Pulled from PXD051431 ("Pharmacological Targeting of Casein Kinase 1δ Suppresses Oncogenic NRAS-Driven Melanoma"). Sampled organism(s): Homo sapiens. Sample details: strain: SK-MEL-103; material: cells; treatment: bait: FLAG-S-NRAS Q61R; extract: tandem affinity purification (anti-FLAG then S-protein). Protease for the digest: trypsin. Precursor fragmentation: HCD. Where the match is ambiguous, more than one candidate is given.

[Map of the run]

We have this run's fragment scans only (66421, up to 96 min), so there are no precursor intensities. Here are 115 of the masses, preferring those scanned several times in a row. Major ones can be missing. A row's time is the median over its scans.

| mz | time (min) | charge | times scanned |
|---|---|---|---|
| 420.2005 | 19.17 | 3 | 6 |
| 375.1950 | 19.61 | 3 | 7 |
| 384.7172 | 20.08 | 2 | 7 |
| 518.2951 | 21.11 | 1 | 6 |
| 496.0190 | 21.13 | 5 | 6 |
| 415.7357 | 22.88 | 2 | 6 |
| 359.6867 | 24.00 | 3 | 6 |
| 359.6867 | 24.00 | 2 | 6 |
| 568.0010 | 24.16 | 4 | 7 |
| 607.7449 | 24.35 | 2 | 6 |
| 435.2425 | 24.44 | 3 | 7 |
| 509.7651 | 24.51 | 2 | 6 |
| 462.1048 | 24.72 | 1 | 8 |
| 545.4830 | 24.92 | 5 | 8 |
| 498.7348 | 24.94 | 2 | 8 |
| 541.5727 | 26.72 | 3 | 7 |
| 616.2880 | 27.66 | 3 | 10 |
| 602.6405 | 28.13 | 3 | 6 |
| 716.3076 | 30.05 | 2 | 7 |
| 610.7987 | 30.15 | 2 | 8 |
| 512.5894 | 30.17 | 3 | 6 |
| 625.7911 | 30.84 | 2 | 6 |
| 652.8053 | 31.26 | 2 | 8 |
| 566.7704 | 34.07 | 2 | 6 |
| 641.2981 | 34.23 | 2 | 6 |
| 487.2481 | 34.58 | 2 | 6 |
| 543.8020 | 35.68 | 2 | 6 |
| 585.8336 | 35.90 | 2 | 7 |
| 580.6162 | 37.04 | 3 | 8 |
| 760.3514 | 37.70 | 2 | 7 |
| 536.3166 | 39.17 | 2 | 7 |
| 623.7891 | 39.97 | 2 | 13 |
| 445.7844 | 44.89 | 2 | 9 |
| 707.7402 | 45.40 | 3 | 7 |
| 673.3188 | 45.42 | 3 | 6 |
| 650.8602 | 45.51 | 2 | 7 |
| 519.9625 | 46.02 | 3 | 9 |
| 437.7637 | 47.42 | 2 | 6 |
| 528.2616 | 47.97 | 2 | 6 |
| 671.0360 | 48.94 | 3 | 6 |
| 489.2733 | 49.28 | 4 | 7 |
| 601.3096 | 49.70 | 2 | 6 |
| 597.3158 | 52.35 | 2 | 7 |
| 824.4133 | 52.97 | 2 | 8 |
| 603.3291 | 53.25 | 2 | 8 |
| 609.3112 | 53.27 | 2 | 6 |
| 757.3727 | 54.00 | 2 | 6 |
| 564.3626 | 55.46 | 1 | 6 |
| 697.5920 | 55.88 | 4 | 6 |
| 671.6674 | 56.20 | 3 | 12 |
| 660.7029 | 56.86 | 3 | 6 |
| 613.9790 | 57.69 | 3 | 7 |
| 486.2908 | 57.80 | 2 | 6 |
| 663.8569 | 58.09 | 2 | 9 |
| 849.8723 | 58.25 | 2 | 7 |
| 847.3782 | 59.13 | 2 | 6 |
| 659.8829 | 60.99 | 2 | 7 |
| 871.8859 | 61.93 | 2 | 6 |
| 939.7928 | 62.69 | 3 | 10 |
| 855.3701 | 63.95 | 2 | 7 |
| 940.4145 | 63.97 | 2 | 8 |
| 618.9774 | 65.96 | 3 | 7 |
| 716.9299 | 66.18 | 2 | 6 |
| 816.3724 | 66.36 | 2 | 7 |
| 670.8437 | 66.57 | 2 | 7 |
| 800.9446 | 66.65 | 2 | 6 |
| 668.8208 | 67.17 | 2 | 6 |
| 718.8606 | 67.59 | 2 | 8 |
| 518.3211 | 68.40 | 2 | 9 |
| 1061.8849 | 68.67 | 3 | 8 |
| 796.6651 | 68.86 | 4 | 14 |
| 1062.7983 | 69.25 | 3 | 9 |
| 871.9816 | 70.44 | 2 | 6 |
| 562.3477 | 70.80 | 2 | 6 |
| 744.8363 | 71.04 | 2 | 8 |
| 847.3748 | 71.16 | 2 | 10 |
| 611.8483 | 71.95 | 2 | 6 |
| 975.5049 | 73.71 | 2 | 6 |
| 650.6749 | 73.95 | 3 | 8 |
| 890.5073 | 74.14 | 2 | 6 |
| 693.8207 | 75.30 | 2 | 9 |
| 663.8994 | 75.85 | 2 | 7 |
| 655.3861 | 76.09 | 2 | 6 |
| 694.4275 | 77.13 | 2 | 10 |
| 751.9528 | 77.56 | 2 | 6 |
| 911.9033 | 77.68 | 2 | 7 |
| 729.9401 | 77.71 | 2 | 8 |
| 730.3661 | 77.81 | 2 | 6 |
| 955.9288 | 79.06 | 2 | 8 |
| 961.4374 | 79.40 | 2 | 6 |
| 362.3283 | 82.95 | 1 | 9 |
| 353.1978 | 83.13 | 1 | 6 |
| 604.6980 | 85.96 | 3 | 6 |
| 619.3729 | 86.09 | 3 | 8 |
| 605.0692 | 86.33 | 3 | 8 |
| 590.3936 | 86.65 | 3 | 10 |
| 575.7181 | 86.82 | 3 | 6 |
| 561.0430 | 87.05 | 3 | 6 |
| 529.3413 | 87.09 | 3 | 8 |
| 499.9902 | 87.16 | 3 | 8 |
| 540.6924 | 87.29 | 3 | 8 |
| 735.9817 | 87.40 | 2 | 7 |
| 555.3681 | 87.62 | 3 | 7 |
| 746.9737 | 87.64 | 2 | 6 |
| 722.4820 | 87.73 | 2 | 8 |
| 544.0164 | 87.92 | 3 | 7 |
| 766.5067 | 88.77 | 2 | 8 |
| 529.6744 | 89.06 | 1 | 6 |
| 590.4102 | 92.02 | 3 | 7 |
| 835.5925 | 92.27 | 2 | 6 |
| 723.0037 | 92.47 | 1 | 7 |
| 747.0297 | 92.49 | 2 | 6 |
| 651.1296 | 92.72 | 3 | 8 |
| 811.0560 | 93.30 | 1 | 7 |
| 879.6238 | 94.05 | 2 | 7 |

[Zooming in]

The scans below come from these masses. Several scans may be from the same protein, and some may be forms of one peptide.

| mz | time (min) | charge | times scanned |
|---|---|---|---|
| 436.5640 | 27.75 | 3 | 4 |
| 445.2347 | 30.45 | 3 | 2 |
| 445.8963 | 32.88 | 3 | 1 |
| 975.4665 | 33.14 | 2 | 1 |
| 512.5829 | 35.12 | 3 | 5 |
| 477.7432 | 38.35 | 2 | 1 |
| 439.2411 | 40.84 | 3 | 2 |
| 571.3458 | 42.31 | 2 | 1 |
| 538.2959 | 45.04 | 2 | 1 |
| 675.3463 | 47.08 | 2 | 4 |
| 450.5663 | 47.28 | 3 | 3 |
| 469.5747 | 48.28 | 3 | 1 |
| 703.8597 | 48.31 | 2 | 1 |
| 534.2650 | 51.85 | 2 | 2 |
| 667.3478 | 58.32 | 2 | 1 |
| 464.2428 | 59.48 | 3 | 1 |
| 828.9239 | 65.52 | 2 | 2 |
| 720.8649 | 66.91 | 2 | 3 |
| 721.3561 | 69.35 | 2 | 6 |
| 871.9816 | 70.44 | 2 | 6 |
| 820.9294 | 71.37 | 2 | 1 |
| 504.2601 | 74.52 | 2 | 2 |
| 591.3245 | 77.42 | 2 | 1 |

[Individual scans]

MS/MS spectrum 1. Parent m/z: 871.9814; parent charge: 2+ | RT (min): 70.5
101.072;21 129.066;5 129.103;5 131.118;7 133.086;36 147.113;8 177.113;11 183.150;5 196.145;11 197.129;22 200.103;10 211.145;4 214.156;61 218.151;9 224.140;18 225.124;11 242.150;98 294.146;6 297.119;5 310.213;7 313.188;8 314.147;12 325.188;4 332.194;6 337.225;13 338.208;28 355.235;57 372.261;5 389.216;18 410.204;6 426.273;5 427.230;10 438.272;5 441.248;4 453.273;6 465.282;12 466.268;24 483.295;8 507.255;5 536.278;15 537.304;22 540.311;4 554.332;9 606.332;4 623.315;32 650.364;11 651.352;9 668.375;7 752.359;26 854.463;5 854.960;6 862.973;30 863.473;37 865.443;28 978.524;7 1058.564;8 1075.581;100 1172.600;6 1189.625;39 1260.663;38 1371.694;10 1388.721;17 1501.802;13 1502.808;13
Sequence: QLLQANPILESFGNAK (very high)
Fragment matches:
y1 +K	147.113
y2 +A	218.151
y3 +N	332.194
y4 +G	389.216
y6 +SF	623.315
y7 +E	752.359
y8 +L	865.443
y9 +I	978.524
y10 +P	1075.581
y11 +N	1189.625
y12 +A	1260.663
y13 +Q	1388.721
y14 +L	1501.802
b2 +QL	242.150
b3 +L	355.235
b4 +Q	483.295
b5 +A	554.332
b6 +N	668.375
y1-H2O	129.103
y10-NH3	1058.564
y11-NH3	1172.600
y13-NH3	1371.694
b2-H2O	224.140
b2-NH3	225.124
b3-H2O	337.225
b3-NH3	338.208
b4-H2O	465.282
b4-NH3	466.268
b5-NH3	537.304
b6-H2O	650.364
b6-NH3	651.352
a1	101.072
a2	214.156
precursor-H2O^2	862.973
precursor-NH3^2	863.473
int. PI-CO	183.150
int. QA	200.103
int. PI	211.145
int. LQA	313.188
int. QAN	314.147
int. NPI	325.188
int. LLQA	426.273
int. LQAN	427.230
int. NPIL	438.272
int. PILE	453.273
y14 iso1	1502.808

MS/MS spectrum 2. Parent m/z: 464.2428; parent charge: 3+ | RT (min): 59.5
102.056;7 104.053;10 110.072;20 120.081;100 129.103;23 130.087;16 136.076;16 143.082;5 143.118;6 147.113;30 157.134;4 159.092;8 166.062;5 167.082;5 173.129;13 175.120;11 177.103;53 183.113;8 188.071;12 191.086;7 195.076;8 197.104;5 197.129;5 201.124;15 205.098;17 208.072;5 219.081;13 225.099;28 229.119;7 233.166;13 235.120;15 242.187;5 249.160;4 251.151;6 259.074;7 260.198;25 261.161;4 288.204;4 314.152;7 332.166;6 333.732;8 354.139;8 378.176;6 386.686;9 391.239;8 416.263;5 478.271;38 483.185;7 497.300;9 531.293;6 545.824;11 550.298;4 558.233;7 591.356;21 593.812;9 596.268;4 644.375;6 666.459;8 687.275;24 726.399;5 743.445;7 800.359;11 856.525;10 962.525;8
Sequence: GFSHEEILSMLK (very high)
Fragment matches:
y1 +K	147.113
y2 +L	260.198
y3 +M	391.239
y4 +S	478.271
y5 +L	591.356
y8 +EEI	962.525
y9^2 +H	550.298
y10^2 +S	593.812
b2 +GF	205.098
b5 +SHE	558.233
b6 +E	687.275
b7 +I	800.359
y1-H2O	129.103
y1-NH3	130.087
y2-H2O	242.187
a2	177.103
int. LS-CO	173.129
int. LS-H2O	183.113
int. SM-CO	191.086
int. SH-CO	197.104
int. LS	201.124
int. SM	219.081
int. SH	225.099
int. LSM-H2O	314.152
int. LSM	332.166
int. SHE	354.139
int. SHEE	483.185
imm(E)	102.056
imm(M)	104.053
imm(H)	110.072
imm(F)	120.081

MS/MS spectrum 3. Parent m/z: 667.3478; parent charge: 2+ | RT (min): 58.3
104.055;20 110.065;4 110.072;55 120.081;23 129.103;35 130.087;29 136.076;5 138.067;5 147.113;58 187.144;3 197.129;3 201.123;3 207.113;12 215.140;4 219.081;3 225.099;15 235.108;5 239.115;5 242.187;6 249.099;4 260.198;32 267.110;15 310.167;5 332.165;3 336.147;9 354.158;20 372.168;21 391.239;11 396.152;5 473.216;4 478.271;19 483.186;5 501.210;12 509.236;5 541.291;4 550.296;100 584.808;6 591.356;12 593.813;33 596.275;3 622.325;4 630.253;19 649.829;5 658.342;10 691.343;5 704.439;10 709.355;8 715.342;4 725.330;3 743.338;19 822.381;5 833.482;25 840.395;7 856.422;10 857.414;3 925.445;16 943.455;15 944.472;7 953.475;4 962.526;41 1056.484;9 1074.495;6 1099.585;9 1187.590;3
Compared with scan 2, the neutral mass is about 57.03 Da lighter. Shared peaks include that scan's y1, y2, y3, y4, y5, y8, y9^2 and y10^2. Shifted by that mass: scan 2's b5 to 501.210 (b4 here), b6 to 630.253 (b5 here), b7 to 743.338 (b6 here).
Sequence: FSHEEILSMLK (very high)
Fragment matches:
y1 +K	147.113
y2 +L	260.198
y3 +M	391.239
y4 +S	478.271
y5 +L	591.356
y6 +I	704.439
y7 +E	833.482
y8 +E	962.526
y9 +H	1099.585
y9^2	550.296
y10^2 +S	593.813
b2 +FS	235.108
b3 +H	372.168
b4 +E	501.210
b5 +E	630.253
b6 +I	743.338
b7 +L	856.422
b8 +S	943.455
b9 +M	1074.495
b10 +L	1187.590
y1-H2O	129.103
y1-NH3	130.087
y2-H2O	242.187
y9-H2O^2	541.291
y10-H2O^2	584.808
b3-H2O	354.158
b6-H2O	725.330
b8-H2O	925.445
b9-H2O	1056.484
a2	207.113
a4	473.216
a6	715.342
precursor-H2O^2	658.342
int. LS	201.123
int. SM	219.081
int. SH	225.099
int. HE-CO	239.115
int. HE-H2O	249.099
int. HE	267.110
int. LSM	332.165
int. HEE	396.152
int. SHEE	483.186
int. HEEI	509.236
imm(M)	104.055
imm(H)	110.072
imm(F)	120.081

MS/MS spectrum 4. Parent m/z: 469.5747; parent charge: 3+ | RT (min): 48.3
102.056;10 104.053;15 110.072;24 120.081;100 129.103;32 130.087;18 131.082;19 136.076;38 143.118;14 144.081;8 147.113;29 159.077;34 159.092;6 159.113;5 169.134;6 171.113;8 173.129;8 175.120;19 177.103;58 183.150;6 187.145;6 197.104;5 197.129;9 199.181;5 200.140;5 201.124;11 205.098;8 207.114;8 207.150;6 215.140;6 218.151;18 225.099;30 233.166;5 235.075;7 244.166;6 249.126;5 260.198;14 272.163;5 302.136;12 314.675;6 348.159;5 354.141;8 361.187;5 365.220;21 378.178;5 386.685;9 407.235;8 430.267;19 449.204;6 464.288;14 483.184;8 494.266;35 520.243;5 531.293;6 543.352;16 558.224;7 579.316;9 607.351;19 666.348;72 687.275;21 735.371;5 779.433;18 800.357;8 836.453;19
Against scan 2, this peptide measures about 16.00 Da heavier. Recurring here: scan 2's b2, b6, b7, y1 and y2. Shifted by that mass: that scan's y3 to 407.235, y4 to 494.266, y5 to 607.351.
Sequence: GFSHEEILSM(+15.99)LK (very high)
Fragment matches:
y1 +K	147.113
y2 +L	260.198
y3 +M(+15.99)	407.235
y4 +S	494.266
y5 +L	607.351
b2 +GF	205.098
b6	687.275
b7 +I	800.357
y1-H2O	129.103
y1-NH3	130.087
y4-CH4SO	430.267
y5-CH4SO	543.352
a2	177.103
int. LS-CO	173.129
int. SH-CO	197.104
int. LS	201.124
int. SH	225.099
int. SM(+15.99)	235.075
int. LSM(+15.99)	348.159
int. SHE	354.141
int. SHEE	483.184
imm(E)	102.056
imm(M)	104.053
imm(H)	110.072
imm(F)	120.081

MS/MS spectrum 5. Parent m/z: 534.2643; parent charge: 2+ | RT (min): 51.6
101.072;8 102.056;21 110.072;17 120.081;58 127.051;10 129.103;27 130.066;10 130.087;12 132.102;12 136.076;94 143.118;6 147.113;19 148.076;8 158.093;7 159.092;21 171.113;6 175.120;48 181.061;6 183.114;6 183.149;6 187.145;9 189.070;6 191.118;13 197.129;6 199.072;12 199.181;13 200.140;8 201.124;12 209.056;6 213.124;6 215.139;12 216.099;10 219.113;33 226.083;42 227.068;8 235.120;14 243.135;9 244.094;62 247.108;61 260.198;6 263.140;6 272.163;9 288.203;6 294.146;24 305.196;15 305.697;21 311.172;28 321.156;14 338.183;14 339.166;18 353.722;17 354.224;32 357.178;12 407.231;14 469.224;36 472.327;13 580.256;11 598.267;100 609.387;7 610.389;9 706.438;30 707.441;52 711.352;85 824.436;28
Sequence: ENIIEMYR (very high)
Fragment matches:
y1 +R	175.120
y2 +Y	338.183
y3 +M	469.224
y4 +E	598.267
y5 +I	711.352
y6 +I	824.436
b2 +EN	244.094
b3 +I	357.178
y1-NH3	158.093
y2-NH3	321.156
y4-H2O	580.256
b2-H2O	226.083
b2-NH3	227.068
b3-H2O	339.166
a1	102.056
a2	216.099
int. IE-CO	215.139
int. IE	243.135
imm(Y)	136.076

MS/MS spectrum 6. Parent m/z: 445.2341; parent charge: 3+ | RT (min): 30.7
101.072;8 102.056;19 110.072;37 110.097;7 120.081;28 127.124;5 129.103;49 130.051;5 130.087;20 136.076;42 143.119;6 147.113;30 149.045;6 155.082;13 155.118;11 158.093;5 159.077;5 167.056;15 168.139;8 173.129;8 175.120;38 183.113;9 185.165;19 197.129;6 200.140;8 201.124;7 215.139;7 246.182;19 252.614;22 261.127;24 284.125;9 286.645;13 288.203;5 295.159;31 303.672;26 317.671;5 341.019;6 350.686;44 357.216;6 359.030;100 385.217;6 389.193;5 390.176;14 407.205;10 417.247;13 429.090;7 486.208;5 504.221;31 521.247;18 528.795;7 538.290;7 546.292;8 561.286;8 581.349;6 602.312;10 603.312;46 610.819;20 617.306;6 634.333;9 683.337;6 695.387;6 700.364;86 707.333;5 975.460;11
Sequence: (+26.02)-KDHNIPGELER (high)
Fragment matches:
y1 +R	175.120
y3 +LE	417.247
y4 +E	546.292
y5 +G	603.312
y6 +P	700.364
y6^2	350.686
b1 +(+26.02)-K	155.118
b3 +DH	407.205
b4 +N	521.247
b4^2	261.127
b5 +I	634.333
b5^2	317.671
y1-NH3	158.093
y6-NH3	683.337
b3-H2O	389.193
b3-NH3	390.176
b4-NH3	504.221
b4-NH3^2	252.614
b5-NH3	617.306
a1	127.124
int. PG	155.082
int. PGE	284.125
imm(E)	102.056
imm(H)	110.072

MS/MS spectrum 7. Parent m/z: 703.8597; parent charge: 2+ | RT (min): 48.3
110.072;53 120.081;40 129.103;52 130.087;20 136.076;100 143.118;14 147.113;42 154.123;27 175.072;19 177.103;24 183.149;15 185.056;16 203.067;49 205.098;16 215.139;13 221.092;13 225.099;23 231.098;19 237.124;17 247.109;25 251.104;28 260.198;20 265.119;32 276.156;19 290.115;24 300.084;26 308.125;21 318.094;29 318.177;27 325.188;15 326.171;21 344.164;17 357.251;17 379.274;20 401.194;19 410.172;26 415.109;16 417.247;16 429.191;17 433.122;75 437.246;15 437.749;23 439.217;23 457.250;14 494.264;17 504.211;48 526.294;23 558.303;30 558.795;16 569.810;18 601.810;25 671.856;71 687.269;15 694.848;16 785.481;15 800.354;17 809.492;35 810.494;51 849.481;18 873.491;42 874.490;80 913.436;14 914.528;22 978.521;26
Same neutral mass as scan 4, in a different charge state and at about the same time. Shared peaks include that scan's b2, b6, b7, y1, y2 and y4.
Sequence: GFSHEEILSM(+15.99)LK (very high)
Fragment matches:
y1 +K	147.113
y2 +L	260.198
y4 +SM(+15.99)	494.264
y7 +EIL	849.481
y8 +E	978.521
y9^2 +H	558.303
y10^2 +S	601.810
b2 +GF	205.098
b4 +SH	429.191
b6 +EE	687.269
b7 +I	800.354
b8 +L	913.436
y1-H2O	129.103
y1-NH3	130.087
y7-CH4SO	785.481
y8-CH4SO	914.528
y9-CH4SO^2	526.294
y10-CH4SO^2	569.810
a2	177.103
a4	401.194
precursor-CH4SO^2	671.856
precursor-H2O^2	694.848
imm(H)	110.072
imm(F)	120.081

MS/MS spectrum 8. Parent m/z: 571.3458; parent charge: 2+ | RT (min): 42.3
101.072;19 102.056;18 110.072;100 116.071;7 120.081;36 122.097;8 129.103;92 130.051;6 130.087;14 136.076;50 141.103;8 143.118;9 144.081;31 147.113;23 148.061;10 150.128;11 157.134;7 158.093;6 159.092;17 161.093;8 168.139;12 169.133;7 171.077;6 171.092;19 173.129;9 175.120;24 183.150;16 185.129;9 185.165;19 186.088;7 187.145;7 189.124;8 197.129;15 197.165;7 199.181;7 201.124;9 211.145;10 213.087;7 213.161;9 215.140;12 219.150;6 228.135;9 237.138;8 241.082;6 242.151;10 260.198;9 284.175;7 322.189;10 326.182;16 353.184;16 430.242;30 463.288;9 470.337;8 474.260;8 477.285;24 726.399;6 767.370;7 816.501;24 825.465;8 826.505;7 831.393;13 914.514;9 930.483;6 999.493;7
Sequence: KVIQYLAHVA (low)
Fragment matches:
y2 +VA	189.124
y3 +H	326.182
y8	914.514
b7	816.501
b8^2 +H	477.285
b2-NH3	211.145
int. LAH	322.189
imm(Q)	101.072
imm(H)	110.072
imm(Y)	136.076

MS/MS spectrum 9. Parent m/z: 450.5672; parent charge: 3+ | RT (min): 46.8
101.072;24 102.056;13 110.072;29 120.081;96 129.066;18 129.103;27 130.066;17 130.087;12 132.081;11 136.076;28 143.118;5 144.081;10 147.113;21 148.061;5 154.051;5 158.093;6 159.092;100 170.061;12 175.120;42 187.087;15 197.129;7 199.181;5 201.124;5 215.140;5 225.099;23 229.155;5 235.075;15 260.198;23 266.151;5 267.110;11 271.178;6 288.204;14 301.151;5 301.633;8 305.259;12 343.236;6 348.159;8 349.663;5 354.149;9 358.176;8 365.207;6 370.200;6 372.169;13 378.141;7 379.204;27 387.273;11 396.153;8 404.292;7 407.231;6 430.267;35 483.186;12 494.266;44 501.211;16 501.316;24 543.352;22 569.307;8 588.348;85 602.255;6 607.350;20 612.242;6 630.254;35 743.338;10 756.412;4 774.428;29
Relative to scan 3, the neutral mass is about 16.00 Da heavier. Recurring here: scan 3's b3, b4, b5, b6, y1 and y2. Moved by the same mass: scan 3's y3 to 407.231, y4 to 494.266, y5 to 607.350.
Sequence: FSHEEILSM(+15.99)LK (very high)
Fragment matches:
y1 +K	147.113
y2 +L	260.198
y3 +M(+15.99)	407.231
y4 +S	494.266
y5 +L	607.350
b3 +FSH	372.169
b4 +E	501.211
b5 +E	630.254
b6 +I	743.338
y1-H2O	129.103
y1-NH3	130.087
y3-CH4SO	343.236
y4-CH4SO	430.267
y5-CH4SO	543.352
b5-H2O	612.242
a5	602.255
int. LSM(+15.99)	348.159
int. HEE-H2O	378.141
int. HEE	396.153
int. SHEE	483.186
imm(E)	102.056
imm(H)	110.072
imm(F)	120.081

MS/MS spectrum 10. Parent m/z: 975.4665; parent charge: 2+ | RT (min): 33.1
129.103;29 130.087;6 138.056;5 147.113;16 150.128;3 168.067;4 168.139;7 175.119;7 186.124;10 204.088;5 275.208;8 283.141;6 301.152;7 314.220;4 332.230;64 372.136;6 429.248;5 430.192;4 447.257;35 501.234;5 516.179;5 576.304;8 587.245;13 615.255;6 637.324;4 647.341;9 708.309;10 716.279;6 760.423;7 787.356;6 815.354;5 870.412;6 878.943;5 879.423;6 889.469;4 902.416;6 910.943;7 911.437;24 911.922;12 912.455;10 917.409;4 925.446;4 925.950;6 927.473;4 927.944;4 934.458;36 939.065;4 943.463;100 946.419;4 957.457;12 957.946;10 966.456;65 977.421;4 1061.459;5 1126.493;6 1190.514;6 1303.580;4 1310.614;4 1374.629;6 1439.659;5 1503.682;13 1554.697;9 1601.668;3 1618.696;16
Sequence: EERGDEVM(+15.99)VELAEN(+0.98)GKK (very high)
Fragment matches:
y1 +K	147.113
y2 +K	275.208
y3 +G	332.230
y4 +N(+0.98)	447.257
y5 +E	576.304
y6 +A	647.341
y7 +L	760.423
y8 +E	889.469
y16^2	910.943
b5	587.245
b6 +E	716.279
b7 +V	815.354
b9 +M(+15.99)V	1061.459
b10 +E	1190.514
b11 +L	1303.580
b12 +A	1374.629
b13 +E	1503.682
b14 +N(+0.98)	1618.696
b16^2 +GK	902.416
y1-H2O	129.103
y1-NH3	130.087
y3-H2O	314.220
y4-H2O	429.248
y16-CH4SO^2	878.943
b14-CH4SO	1554.697
b14-NH3	1601.668
a7	787.356
precursor-CH4SO^2	943.463
precursor-H2O^2	966.456
int. GK	186.124
int. N(+0.98)GK	301.152
int. EN(+0.98)GK	430.192

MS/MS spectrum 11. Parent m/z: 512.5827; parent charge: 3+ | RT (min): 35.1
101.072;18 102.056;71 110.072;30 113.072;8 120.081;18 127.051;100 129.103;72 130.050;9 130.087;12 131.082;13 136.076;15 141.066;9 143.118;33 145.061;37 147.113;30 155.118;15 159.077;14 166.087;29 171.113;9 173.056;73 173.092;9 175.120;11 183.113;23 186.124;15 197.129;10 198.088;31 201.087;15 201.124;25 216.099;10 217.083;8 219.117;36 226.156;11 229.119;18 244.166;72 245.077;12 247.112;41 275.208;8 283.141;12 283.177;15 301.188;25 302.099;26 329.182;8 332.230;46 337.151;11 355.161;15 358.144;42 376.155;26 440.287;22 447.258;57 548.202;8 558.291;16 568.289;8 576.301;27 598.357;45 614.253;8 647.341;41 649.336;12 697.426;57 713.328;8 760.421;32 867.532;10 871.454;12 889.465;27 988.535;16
Against scan 10, this peptide measures about 414.19 Da lighter. Recurring here: that scan's y1, y2, y3, y4, y5, y6, y7 and y8. Shifted by that mass: that scan's b5 to 173.056 (b2 here).
Sequence: GDEVM(+15.99)VELAEN(+0.98)GKK (very high)
Fragment matches:
y1 +K	147.113
y2 +K	275.208
y3 +G	332.230
y4 +N(+0.98)	447.258
y5 +E	576.301
y6 +A	647.341
y7 +L	760.421
y8 +E	889.465
y9 +V	988.535
y10^2 +M(+15.99)	568.289
b2 +GD	173.056
b3 +E	302.099
b5 +VM(+15.99)	548.202
y1-H2O	129.103
y1-NH3	130.087
y5-H2O	558.291
y8-H2O	871.454
a2	145.061
int. EVM(+15.99)-H2O	358.144
int. EVM(+15.99)	376.155
imm(E)	102.056

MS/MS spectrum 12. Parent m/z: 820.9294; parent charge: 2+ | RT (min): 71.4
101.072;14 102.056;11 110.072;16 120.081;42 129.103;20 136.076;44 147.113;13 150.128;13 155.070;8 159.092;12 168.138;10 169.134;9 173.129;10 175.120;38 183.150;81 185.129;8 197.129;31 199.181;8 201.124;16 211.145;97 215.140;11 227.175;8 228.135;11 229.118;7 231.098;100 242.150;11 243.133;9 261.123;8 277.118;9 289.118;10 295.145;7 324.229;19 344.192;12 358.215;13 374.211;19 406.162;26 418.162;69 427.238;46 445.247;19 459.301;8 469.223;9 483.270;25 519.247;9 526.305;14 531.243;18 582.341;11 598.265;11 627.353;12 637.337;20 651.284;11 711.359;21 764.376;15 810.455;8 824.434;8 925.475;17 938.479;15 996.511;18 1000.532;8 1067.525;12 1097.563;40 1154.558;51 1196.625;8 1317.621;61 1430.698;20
Compared with scan 5, the neutral mass is about 573.33 Da heavier. Recurring here: that scan's y1, y3, y4, y5 and y6.
Sequence: LPIYSENIIEMYR (very high)
Fragment matches:
y1 +R	175.120
y3 +MY	469.223
y4 +E	598.265
y5 +I	711.359
y6 +I	824.434
y7 +N	938.479
y8 +E	1067.525
y9 +S	1154.558
y10 +Y	1317.621
y11 +I	1430.698
y12^2 +P	764.376
b2 +LP	211.145
b3 +I	324.229
a2	183.150
int. PIY	374.211
imm(E)	102.056
imm(Y)	136.076

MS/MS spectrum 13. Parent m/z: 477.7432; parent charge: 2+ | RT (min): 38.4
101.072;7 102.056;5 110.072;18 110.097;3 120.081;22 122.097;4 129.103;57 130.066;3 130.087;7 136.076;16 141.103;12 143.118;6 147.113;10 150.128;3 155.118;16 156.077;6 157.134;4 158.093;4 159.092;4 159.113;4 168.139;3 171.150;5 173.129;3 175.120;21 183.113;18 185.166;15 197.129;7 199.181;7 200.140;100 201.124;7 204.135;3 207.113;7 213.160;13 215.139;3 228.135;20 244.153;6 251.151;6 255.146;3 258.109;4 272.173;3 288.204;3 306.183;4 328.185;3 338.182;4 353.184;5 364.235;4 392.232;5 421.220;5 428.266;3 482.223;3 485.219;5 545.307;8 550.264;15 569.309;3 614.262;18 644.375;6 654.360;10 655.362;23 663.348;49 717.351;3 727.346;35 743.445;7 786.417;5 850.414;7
Relative to scan 5, this peptide measures about 113.04 Da lighter. Recurring here: scan 5's y1 and y2. Moved by the same mass: that scan's y4 to 485.219 (y3 here).
Sequence: NIIEM(+15.99)YR (very high)
Fragment matches:
y1 +R	175.120
y2 +Y	338.182
y3 +M(+15.99)	485.219
y4 +E	614.262
y5 +I	727.346
b2 +NI	228.135
y1-NH3	158.093
y3-CH4SO	421.220
y4-CH4SO	550.264
y5-CH4SO	663.348
a2	200.140
imm(E)	102.056
imm(Y)	136.076

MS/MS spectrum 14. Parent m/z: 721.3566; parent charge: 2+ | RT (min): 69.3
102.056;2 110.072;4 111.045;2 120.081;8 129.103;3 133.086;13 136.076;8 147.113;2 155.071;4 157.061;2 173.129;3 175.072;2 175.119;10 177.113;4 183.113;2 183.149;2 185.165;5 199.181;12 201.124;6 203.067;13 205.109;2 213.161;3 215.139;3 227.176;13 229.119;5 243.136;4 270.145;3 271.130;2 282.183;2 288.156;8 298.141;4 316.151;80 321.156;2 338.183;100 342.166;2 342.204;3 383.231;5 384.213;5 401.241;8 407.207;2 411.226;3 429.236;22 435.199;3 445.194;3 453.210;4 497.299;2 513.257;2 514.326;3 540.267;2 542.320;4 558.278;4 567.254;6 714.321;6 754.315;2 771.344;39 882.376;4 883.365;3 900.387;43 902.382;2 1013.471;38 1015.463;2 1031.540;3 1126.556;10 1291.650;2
Sequence: SDLLLEGFNN(+0.98)YR (very high)
Fragment matches:
y1 +R	175.119
y2 +Y	338.183
y3 +N(+0.98)	453.210
y4 +N	567.254
y5 +F	714.321
y6 +G	771.344
y7 +E	900.387
y8 +L	1013.471
y9 +L	1126.556
b2 +SD	203.067
b3 +L	316.151
b4 +L	429.236
b5 +L	542.320
y2-NH3	321.156
y3-H2O	435.199
y6-NH3	754.315
y7-H2O	882.376
y7-NH3	883.365
b3-H2O	298.141
b4-H2O	411.226
a2	175.072
a3	288.156
a4	401.241
a5	514.326
int. LL-CO	199.181
int. DL-CO	201.124
int. LE-CO	215.139
int. LL	227.176
int. DL	229.119
int. LE	243.136
int. DLL	342.204
imm(E)	102.056
imm(F)	120.081
imm(Y)	136.076

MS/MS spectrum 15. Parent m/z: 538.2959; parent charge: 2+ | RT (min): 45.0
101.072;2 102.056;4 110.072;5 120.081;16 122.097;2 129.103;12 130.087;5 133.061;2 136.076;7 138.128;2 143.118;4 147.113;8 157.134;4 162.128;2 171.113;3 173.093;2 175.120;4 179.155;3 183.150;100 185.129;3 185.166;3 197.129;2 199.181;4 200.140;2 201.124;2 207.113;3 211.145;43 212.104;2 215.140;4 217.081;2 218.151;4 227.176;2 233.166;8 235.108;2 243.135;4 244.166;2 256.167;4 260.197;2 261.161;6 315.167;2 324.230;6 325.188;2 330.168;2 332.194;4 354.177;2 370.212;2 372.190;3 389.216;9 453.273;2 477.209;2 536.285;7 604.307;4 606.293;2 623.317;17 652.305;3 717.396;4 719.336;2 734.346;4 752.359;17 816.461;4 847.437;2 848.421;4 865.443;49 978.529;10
Relative to scan 1, the neutral mass is about 667.37 Da lighter. The peaks in common include scan 1's y1, y2, y3, y4, y6, y7, y8 and y9.
Sequence: PILESFGNAK (very high)
Fragment matches:
y1 +K	147.113
y2 +A	218.151
y3 +N	332.194
y4 +G	389.216
y5 +F	536.285
y6 +S	623.317
y7 +E	752.359
y8 +L	865.443
y9 +I	978.529
b2 +PI	211.145
b3 +L	324.230
b4 +E	453.273
y1-H2O	129.103
y1-NH3	130.087
y2-H2O	200.140
y2-NH3	201.124
y3-NH3	315.167
y4-NH3	372.190
y6-NH3	606.293
y7-H2O	734.346
y8-H2O	847.437
y8-NH3	848.421
a2	183.150
int. IL-CO	199.181
int. SF-CO	207.113
int. LE-CO	215.140
int. ES	217.081
int. IL	227.176
int. SF	235.108
int. LE	243.135
int. LES	330.168
imm(E)	102.056
imm(F)	120.081

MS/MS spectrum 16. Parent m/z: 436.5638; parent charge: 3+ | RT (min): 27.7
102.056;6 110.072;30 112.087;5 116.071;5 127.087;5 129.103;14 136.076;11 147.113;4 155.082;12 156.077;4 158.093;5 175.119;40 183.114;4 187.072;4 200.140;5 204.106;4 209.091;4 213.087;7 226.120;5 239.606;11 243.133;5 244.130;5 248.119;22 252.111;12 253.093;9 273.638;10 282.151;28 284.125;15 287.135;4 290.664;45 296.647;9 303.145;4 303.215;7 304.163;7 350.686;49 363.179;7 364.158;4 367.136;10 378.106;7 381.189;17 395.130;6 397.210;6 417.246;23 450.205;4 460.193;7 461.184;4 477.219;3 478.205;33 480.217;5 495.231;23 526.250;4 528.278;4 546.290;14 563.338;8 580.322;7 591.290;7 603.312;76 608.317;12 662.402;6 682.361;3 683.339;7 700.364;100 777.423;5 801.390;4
Against scan 6, this peptide measures about 26.01 Da lighter. Recurring here: that scan's y1, y3, y4, y5, y6 and y6^2. Shifted by that mass, divided by the ion's charge: that scan's b3 to 381.189, b4 to 495.231, b4^2 to 248.119, b5 to 608.317.
Sequence: KDHNIPGELER (very high)
Fragment matches:
y1 +R	175.119
y2 +E	304.163
y3 +L	417.246
y4 +E	546.290
y5 +G	603.312
y6 +P	700.364
y6^2	350.686
b2 +KD	244.130
b3 +H	381.189
b4 +N	495.231
b4^2	248.119
b5 +I	608.317
y1-NH3	158.093
y2-NH3	287.135
y4-H2O	528.278
y6-NH3	683.339
b2-H2O	226.120
b3-H2O	363.179
b4-H2O	477.219
b4-NH3	478.205
b4-NH3^2	239.606
b5-NH3	591.290
a5	580.322
int. PG-CO	127.087
int. PG	155.082
int. GE	187.072
int. EL	243.133
int. HN	252.111
int. DH	253.093
int. PGE	284.125
int. DHN	367.136
int. IPGE	397.210
int. PGELE	526.250
imm(E)	102.056
imm(H)	110.072
imm(R-NH3)	112.087

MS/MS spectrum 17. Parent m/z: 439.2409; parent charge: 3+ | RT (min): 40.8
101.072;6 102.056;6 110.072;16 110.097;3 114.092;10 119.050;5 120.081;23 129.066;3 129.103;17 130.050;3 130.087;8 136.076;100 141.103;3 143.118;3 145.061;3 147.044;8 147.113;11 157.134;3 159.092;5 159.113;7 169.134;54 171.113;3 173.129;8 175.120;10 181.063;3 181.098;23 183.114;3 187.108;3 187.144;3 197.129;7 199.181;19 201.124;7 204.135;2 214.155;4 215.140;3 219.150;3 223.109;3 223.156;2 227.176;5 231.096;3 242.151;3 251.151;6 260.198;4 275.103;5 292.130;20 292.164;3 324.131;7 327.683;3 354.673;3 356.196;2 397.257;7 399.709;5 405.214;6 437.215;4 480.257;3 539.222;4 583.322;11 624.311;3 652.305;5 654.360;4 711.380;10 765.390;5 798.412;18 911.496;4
Sequence: YQLLSGAGEHLK (very high)
Fragment matches:
y1 +K	147.113
y2 +L	260.198
y3 +H	397.257
y5 +GE	583.322
y5^2	292.164
y6 +A	654.360
y6^2	327.683
y7 +G	711.380
y7^2	356.196
y8 +S	798.412
y8^2	399.709
y9 +L	911.496
b2 +YQ	292.130
b3 +L	405.214
y1-H2O	129.103
y1-NH3	130.087
b2-NH3	275.103
int. GA	129.066
int. SG	145.061
int. LS-CO	173.129
int. LS-H2O	183.114
int. LL-CO	199.181
int. LS	201.124
int. QL-CO	214.155
int. HL-CO	223.156
int. LL	227.176
int. QL	242.151
int. HL	251.151
int. GEH	324.131
int. GEHL	437.215
imm(Q)	101.072
imm(E)	102.056
imm(H)	110.072
imm(Y)	136.076

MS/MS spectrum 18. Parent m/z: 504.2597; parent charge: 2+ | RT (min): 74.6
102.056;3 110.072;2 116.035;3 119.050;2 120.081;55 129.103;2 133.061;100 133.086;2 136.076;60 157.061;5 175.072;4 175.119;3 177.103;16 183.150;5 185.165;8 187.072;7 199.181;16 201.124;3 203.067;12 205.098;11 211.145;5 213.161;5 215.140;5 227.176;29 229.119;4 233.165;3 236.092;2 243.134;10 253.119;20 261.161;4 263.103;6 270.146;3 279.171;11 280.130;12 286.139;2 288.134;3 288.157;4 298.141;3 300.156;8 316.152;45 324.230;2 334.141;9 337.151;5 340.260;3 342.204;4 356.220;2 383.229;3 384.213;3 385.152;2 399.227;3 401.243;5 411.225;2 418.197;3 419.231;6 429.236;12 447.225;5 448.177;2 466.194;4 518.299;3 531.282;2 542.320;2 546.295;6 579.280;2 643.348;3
Compared with scan 14, the neutral mass is about 434.19 Da lighter. Recurring here: that scan's b2, b3, b4 and b5. Moved by the same mass: scan 14's y4 to 133.061 (y1 here), y5 to 280.130 (y2 here), y6 to 337.151 (y3 here), y7 to 466.194 (y4 here), y8 to 579.280 (y5 here).
Sequence: SDLLLEGFN (very high)
Fragment matches:
y1 +N	133.061
y2 +F	280.130
y3 +G	337.151
y4 +E	466.194
y5 +L	579.280
b2 +SD	203.067
b3 +L	316.152
b4 +L	429.236
b5 +L	542.320
y1-NH3	116.035
y2-NH3	263.103
b3-H2O	298.141
b4-H2O	411.225
a2	175.072
a3	288.157
a4	401.243
int. GF-CO	177.103
int. EG	187.072
int. LL-CO	199.181
int. DL-CO	201.124
int. GF	205.098
int. LE-CO	215.140
int. LL	227.176
int. DL	229.119
int. LE	243.134
int. LEG	300.156
int. EGF	334.141
int. LLL	340.260
int. DLL	342.204
int. LLE	356.220
int. LEGF	447.225
imm(E)	102.056
imm(F)	120.081

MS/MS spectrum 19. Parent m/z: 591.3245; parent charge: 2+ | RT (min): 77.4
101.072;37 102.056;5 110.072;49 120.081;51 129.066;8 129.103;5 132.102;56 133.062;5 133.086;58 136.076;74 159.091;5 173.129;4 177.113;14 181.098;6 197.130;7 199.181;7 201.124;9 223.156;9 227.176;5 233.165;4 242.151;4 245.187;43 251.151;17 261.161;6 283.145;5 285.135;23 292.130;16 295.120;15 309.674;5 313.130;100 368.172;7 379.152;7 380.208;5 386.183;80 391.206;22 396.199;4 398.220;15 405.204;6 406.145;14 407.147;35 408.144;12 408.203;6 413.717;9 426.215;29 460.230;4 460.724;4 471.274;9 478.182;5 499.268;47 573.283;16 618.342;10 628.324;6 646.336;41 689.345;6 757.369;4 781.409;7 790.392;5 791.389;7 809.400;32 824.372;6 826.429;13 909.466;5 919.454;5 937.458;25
Sequence: TFHIFYQLL (very high)
Fragment matches:
y1 +L	132.102
y2 +L	245.187
b3 +TFH	386.183
b4 +I	499.268
b5 +F	646.336
b6 +Y	809.400
b6^2	405.204
b7 +Q	937.458
y2-H2O	227.176
b3-H2O	368.172
b5-H2O	628.324
b6-H2O	791.389
b6-H2O^2	396.199
b7-H2O	919.454
b7-H2O^2	460.230
b7-NH3^2	460.724
a4	471.274
a5	618.342
a6	781.409
a7	909.466
int. HI-CO	223.156
int. IF-CO	233.165
int. QL	242.151
int. HI	251.151
int. IF	261.161
int. FH	285.135
int. YQ	292.130
int. FHI	398.220
imm(Q)	101.072
imm(H)	110.072
imm(F)	120.081
imm(Y)	136.076

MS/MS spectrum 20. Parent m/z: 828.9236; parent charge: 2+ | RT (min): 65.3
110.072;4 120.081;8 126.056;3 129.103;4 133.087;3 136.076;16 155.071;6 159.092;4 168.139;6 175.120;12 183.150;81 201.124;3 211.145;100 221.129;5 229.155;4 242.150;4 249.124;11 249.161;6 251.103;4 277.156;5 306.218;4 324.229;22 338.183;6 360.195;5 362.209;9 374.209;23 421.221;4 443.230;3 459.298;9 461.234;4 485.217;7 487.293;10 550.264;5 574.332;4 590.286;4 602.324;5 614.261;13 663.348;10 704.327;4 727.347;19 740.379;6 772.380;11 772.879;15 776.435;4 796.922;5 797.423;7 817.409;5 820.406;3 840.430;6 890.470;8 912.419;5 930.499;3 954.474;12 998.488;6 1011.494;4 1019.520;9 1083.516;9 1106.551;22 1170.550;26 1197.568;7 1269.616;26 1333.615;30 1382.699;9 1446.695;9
Against scan 12, this peptide measures about 15.99 Da heavier. Recurring here: that scan's b2, b3 and y1. Shifted by that mass: that scan's y3 to 485.217, y4 to 614.261, y5 to 727.347, y6 to 840.430, y7 to 954.474.
Sequence: LPIYSENIIEM(+15.99)YR (very high)
Fragment matches:
y1 +R	175.120
y2 +Y	338.183
y3 +M(+15.99)	485.217
y4 +E	614.261
y5 +I	727.347
y6 +I	840.430
y7 +N	954.474
y8 +E	1083.516
y9 +S	1170.550
y10 +Y	1333.615
y11 +I	1446.695
y12^2 +P	772.380
b2 +LP	211.145
b3 +I	324.229
b4 +Y	487.293
b7 +SEN	817.409
b8 +I	930.499
y3-CH4SO	421.221
y4-CH4SO	550.264
y5-CH4SO	663.348
y6-CH4SO	776.435
y7-CH4SO	890.470
y8-CH4SO	1019.520
y9-CH4SO	1106.551
y10-CH4SO	1269.616
y11-CH4SO	1382.699
y12-CH4SO^2	740.379
b3-H2O	306.218
a2	183.150
a4	459.298
precursor-CH4SO^2	796.922
precursor-NH3^2	820.406
int. IY-CO	249.161
int. YS	251.103
int. IY	277.156
int. PIY	374.209
int. PIYSE	590.286
int. PIYSEN	704.327
imm(Y)	136.076
y12^2 iso1	772.879
precursor-CH4SO^2 iso1	797.423

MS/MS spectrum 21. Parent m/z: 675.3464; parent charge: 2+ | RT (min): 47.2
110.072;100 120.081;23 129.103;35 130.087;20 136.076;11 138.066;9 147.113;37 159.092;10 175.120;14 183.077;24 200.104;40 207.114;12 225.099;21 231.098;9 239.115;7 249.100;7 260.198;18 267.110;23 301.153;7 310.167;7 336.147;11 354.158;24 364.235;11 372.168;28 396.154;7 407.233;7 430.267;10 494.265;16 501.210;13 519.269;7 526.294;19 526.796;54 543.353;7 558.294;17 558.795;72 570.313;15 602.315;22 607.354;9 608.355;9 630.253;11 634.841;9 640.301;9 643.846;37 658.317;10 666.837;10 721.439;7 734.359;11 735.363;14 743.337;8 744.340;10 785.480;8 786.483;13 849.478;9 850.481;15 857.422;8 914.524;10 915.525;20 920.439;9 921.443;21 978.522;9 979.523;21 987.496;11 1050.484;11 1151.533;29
Same neutral mass as scan 9, in a different charge state and at about the same time. Shared peaks include that scan's b4, b5, b6, y1, y2, y3, y4 and y5.
Sequence: FSHEEILSM(+15.99)LK (very high)
Fragment matches:
y1 +K	147.113
y2 +L	260.198
y3 +M(+15.99)	407.233
y4 +S	494.265
y5 +L	607.354
y7 +EI	849.478
y8 +E	978.522
y9^2 +H	558.294
b3 +FSH	372.168
b4 +E	501.210
b5 +E	630.253
b6 +I	743.337
y1-H2O	129.103
y1-NH3	130.087
y4-CH4SO	430.267
y5-CH4SO	543.353
y7-CH4SO	785.480
y8-CH4SO	914.524
y9-CH4SO^2	526.294
b3-H2O	354.158
a2	207.114
precursor-NH3^2	666.837
int. HEE	396.154
imm(H)	110.072
imm(F)	120.081

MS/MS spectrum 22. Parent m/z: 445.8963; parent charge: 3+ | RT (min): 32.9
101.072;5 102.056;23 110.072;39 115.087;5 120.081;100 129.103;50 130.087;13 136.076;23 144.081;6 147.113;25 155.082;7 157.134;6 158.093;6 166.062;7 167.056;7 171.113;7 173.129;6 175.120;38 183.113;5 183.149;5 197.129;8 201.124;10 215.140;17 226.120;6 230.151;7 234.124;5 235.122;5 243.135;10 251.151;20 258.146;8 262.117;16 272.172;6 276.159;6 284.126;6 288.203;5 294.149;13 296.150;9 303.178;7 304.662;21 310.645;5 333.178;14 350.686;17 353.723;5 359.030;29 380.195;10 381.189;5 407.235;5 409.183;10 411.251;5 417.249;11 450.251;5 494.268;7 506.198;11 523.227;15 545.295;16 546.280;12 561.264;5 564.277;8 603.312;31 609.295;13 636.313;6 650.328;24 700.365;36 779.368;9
Sequence: unidentified

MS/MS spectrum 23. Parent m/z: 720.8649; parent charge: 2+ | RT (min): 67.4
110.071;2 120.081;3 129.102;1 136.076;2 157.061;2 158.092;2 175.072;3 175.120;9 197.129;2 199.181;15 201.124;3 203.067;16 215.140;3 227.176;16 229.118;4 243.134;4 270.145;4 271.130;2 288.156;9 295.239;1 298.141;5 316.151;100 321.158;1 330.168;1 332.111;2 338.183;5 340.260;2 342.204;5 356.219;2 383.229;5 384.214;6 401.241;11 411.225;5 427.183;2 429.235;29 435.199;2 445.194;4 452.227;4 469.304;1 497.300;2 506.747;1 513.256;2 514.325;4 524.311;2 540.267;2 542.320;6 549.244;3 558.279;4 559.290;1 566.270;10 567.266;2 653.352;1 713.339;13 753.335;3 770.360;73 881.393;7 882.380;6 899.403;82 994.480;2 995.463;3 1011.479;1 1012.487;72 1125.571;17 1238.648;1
Against scan 14, this peptide measures about 0.98 Da lighter. The peaks in common include scan 14's b2, b3, b4, b5, y1 and y2. Shifted by that mass: scan 14's y3 to 452.227, y4 to 566.270, y5 to 713.339, y6 to 770.360, y7 to 899.403.
Sequence: SDLLLEGFNNYR (very high)
Fragment matches:
y1 +R	175.120
y2 +Y	338.183
y3 +N	452.227
y4 +N	566.270
y5 +F	713.339
y6 +G	770.360
y7 +E	899.403
y8 +L	1012.487
y8^2	506.747
y9 +L	1125.571
y10 +L	1238.648
b2 +SD	203.067
b3 +L	316.151
b4 +L	429.235
b5 +L	542.320
y1-NH3	158.092
y2-NH3	321.158
y3-NH3	435.199
y4-NH3	549.244
y6-NH3	753.335
y7-H2O	881.393
y7-NH3	882.380
y8-H2O	994.480
y8-NH3	995.463
b3-H2O	298.141
b4-H2O	411.225
b5-H2O	524.311
b6-H2O	653.352
a2	175.072
a3	288.156
a4	401.241
a5	514.325
int. LL-CO	199.181
int. DL-CO	201.124
int. LE-CO	215.140
int. LL	227.176
int. DL	229.118
int. LE	243.134
int. LLL	340.260
int. DLL	342.204
int. LLE	356.219
int. LLLE	469.304
imm(F)	120.081
imm(Y)	136.076

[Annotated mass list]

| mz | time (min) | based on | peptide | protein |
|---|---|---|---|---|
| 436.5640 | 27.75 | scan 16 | KDHNIPGELER | MYH10 |
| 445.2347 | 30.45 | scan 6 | (+26.02)-KDHNIPGELER | MYH10 |
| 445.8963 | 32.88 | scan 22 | unassigned | - |
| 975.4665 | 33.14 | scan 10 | EERGDEVM(+15.99)VELAEN(+0.98)GKK | MYH10 |
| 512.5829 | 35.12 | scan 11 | GDEVM(+15.99)VELAEN(+0.98)GKK | MYH10 |
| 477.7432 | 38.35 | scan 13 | NIIEM(+15.99)YR | MYH10 |
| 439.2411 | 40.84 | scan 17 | YQLLSGAGEHLK | MYH10 |
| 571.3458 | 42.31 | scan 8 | KVIQYLAHVA (only a guess) | MYH10 (or a close relative), if the peptide is right |
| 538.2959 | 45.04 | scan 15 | PILESFGNAK | MYH10 (or a close relative) |
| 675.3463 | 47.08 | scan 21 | FSHEEILSM(+15.99)LK | MYH10 |
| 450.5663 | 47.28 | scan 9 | FSHEEILSM(+15.99)LK | MYH10 |
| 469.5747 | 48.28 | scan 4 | GFSHEEILSM(+15.99)LK | MYH10 |
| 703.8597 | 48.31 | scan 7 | GFSHEEILSM(+15.99)LK | MYH10 |
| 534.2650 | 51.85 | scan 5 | ENIIEMYR | MYH10 |
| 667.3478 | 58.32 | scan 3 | FSHEEILSMLK | MYH10 |
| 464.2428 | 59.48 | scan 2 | GFSHEEILSMLK | MYH10 |
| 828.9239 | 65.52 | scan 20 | LPIYSENIIEM(+15.99)YR | MYH10 |
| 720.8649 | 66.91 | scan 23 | SDLLLEGFNNYR | MYH10 |
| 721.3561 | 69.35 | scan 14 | SDLLLEGFNN(+0.98)YR | MYH10 |
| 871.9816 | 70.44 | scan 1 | QLLQANPILESFGNAK | MYH10 |
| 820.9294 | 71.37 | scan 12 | LPIYSENIIEMYR | MYH10 |
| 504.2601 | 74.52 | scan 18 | SDLLLEGFN | MYH10 (or a close relative) |
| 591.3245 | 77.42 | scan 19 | TFHIFYQLL | MYH10 |

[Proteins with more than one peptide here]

- Scans 1, 2, 3, 4, 5, 6, 7, 9, 10, 11, 12, 13, 14, 15, 16, 17, 18, 19, 20, 21 and 23: 14 peptides of Myosin-10 (MYH10, P35580). These scans cover residues 52-68, 131-143, 206-232, 280-308 and 337-348 of its 1976 residues. 2 of the peptides could also come from a close relative. Scan 8 may belong here too.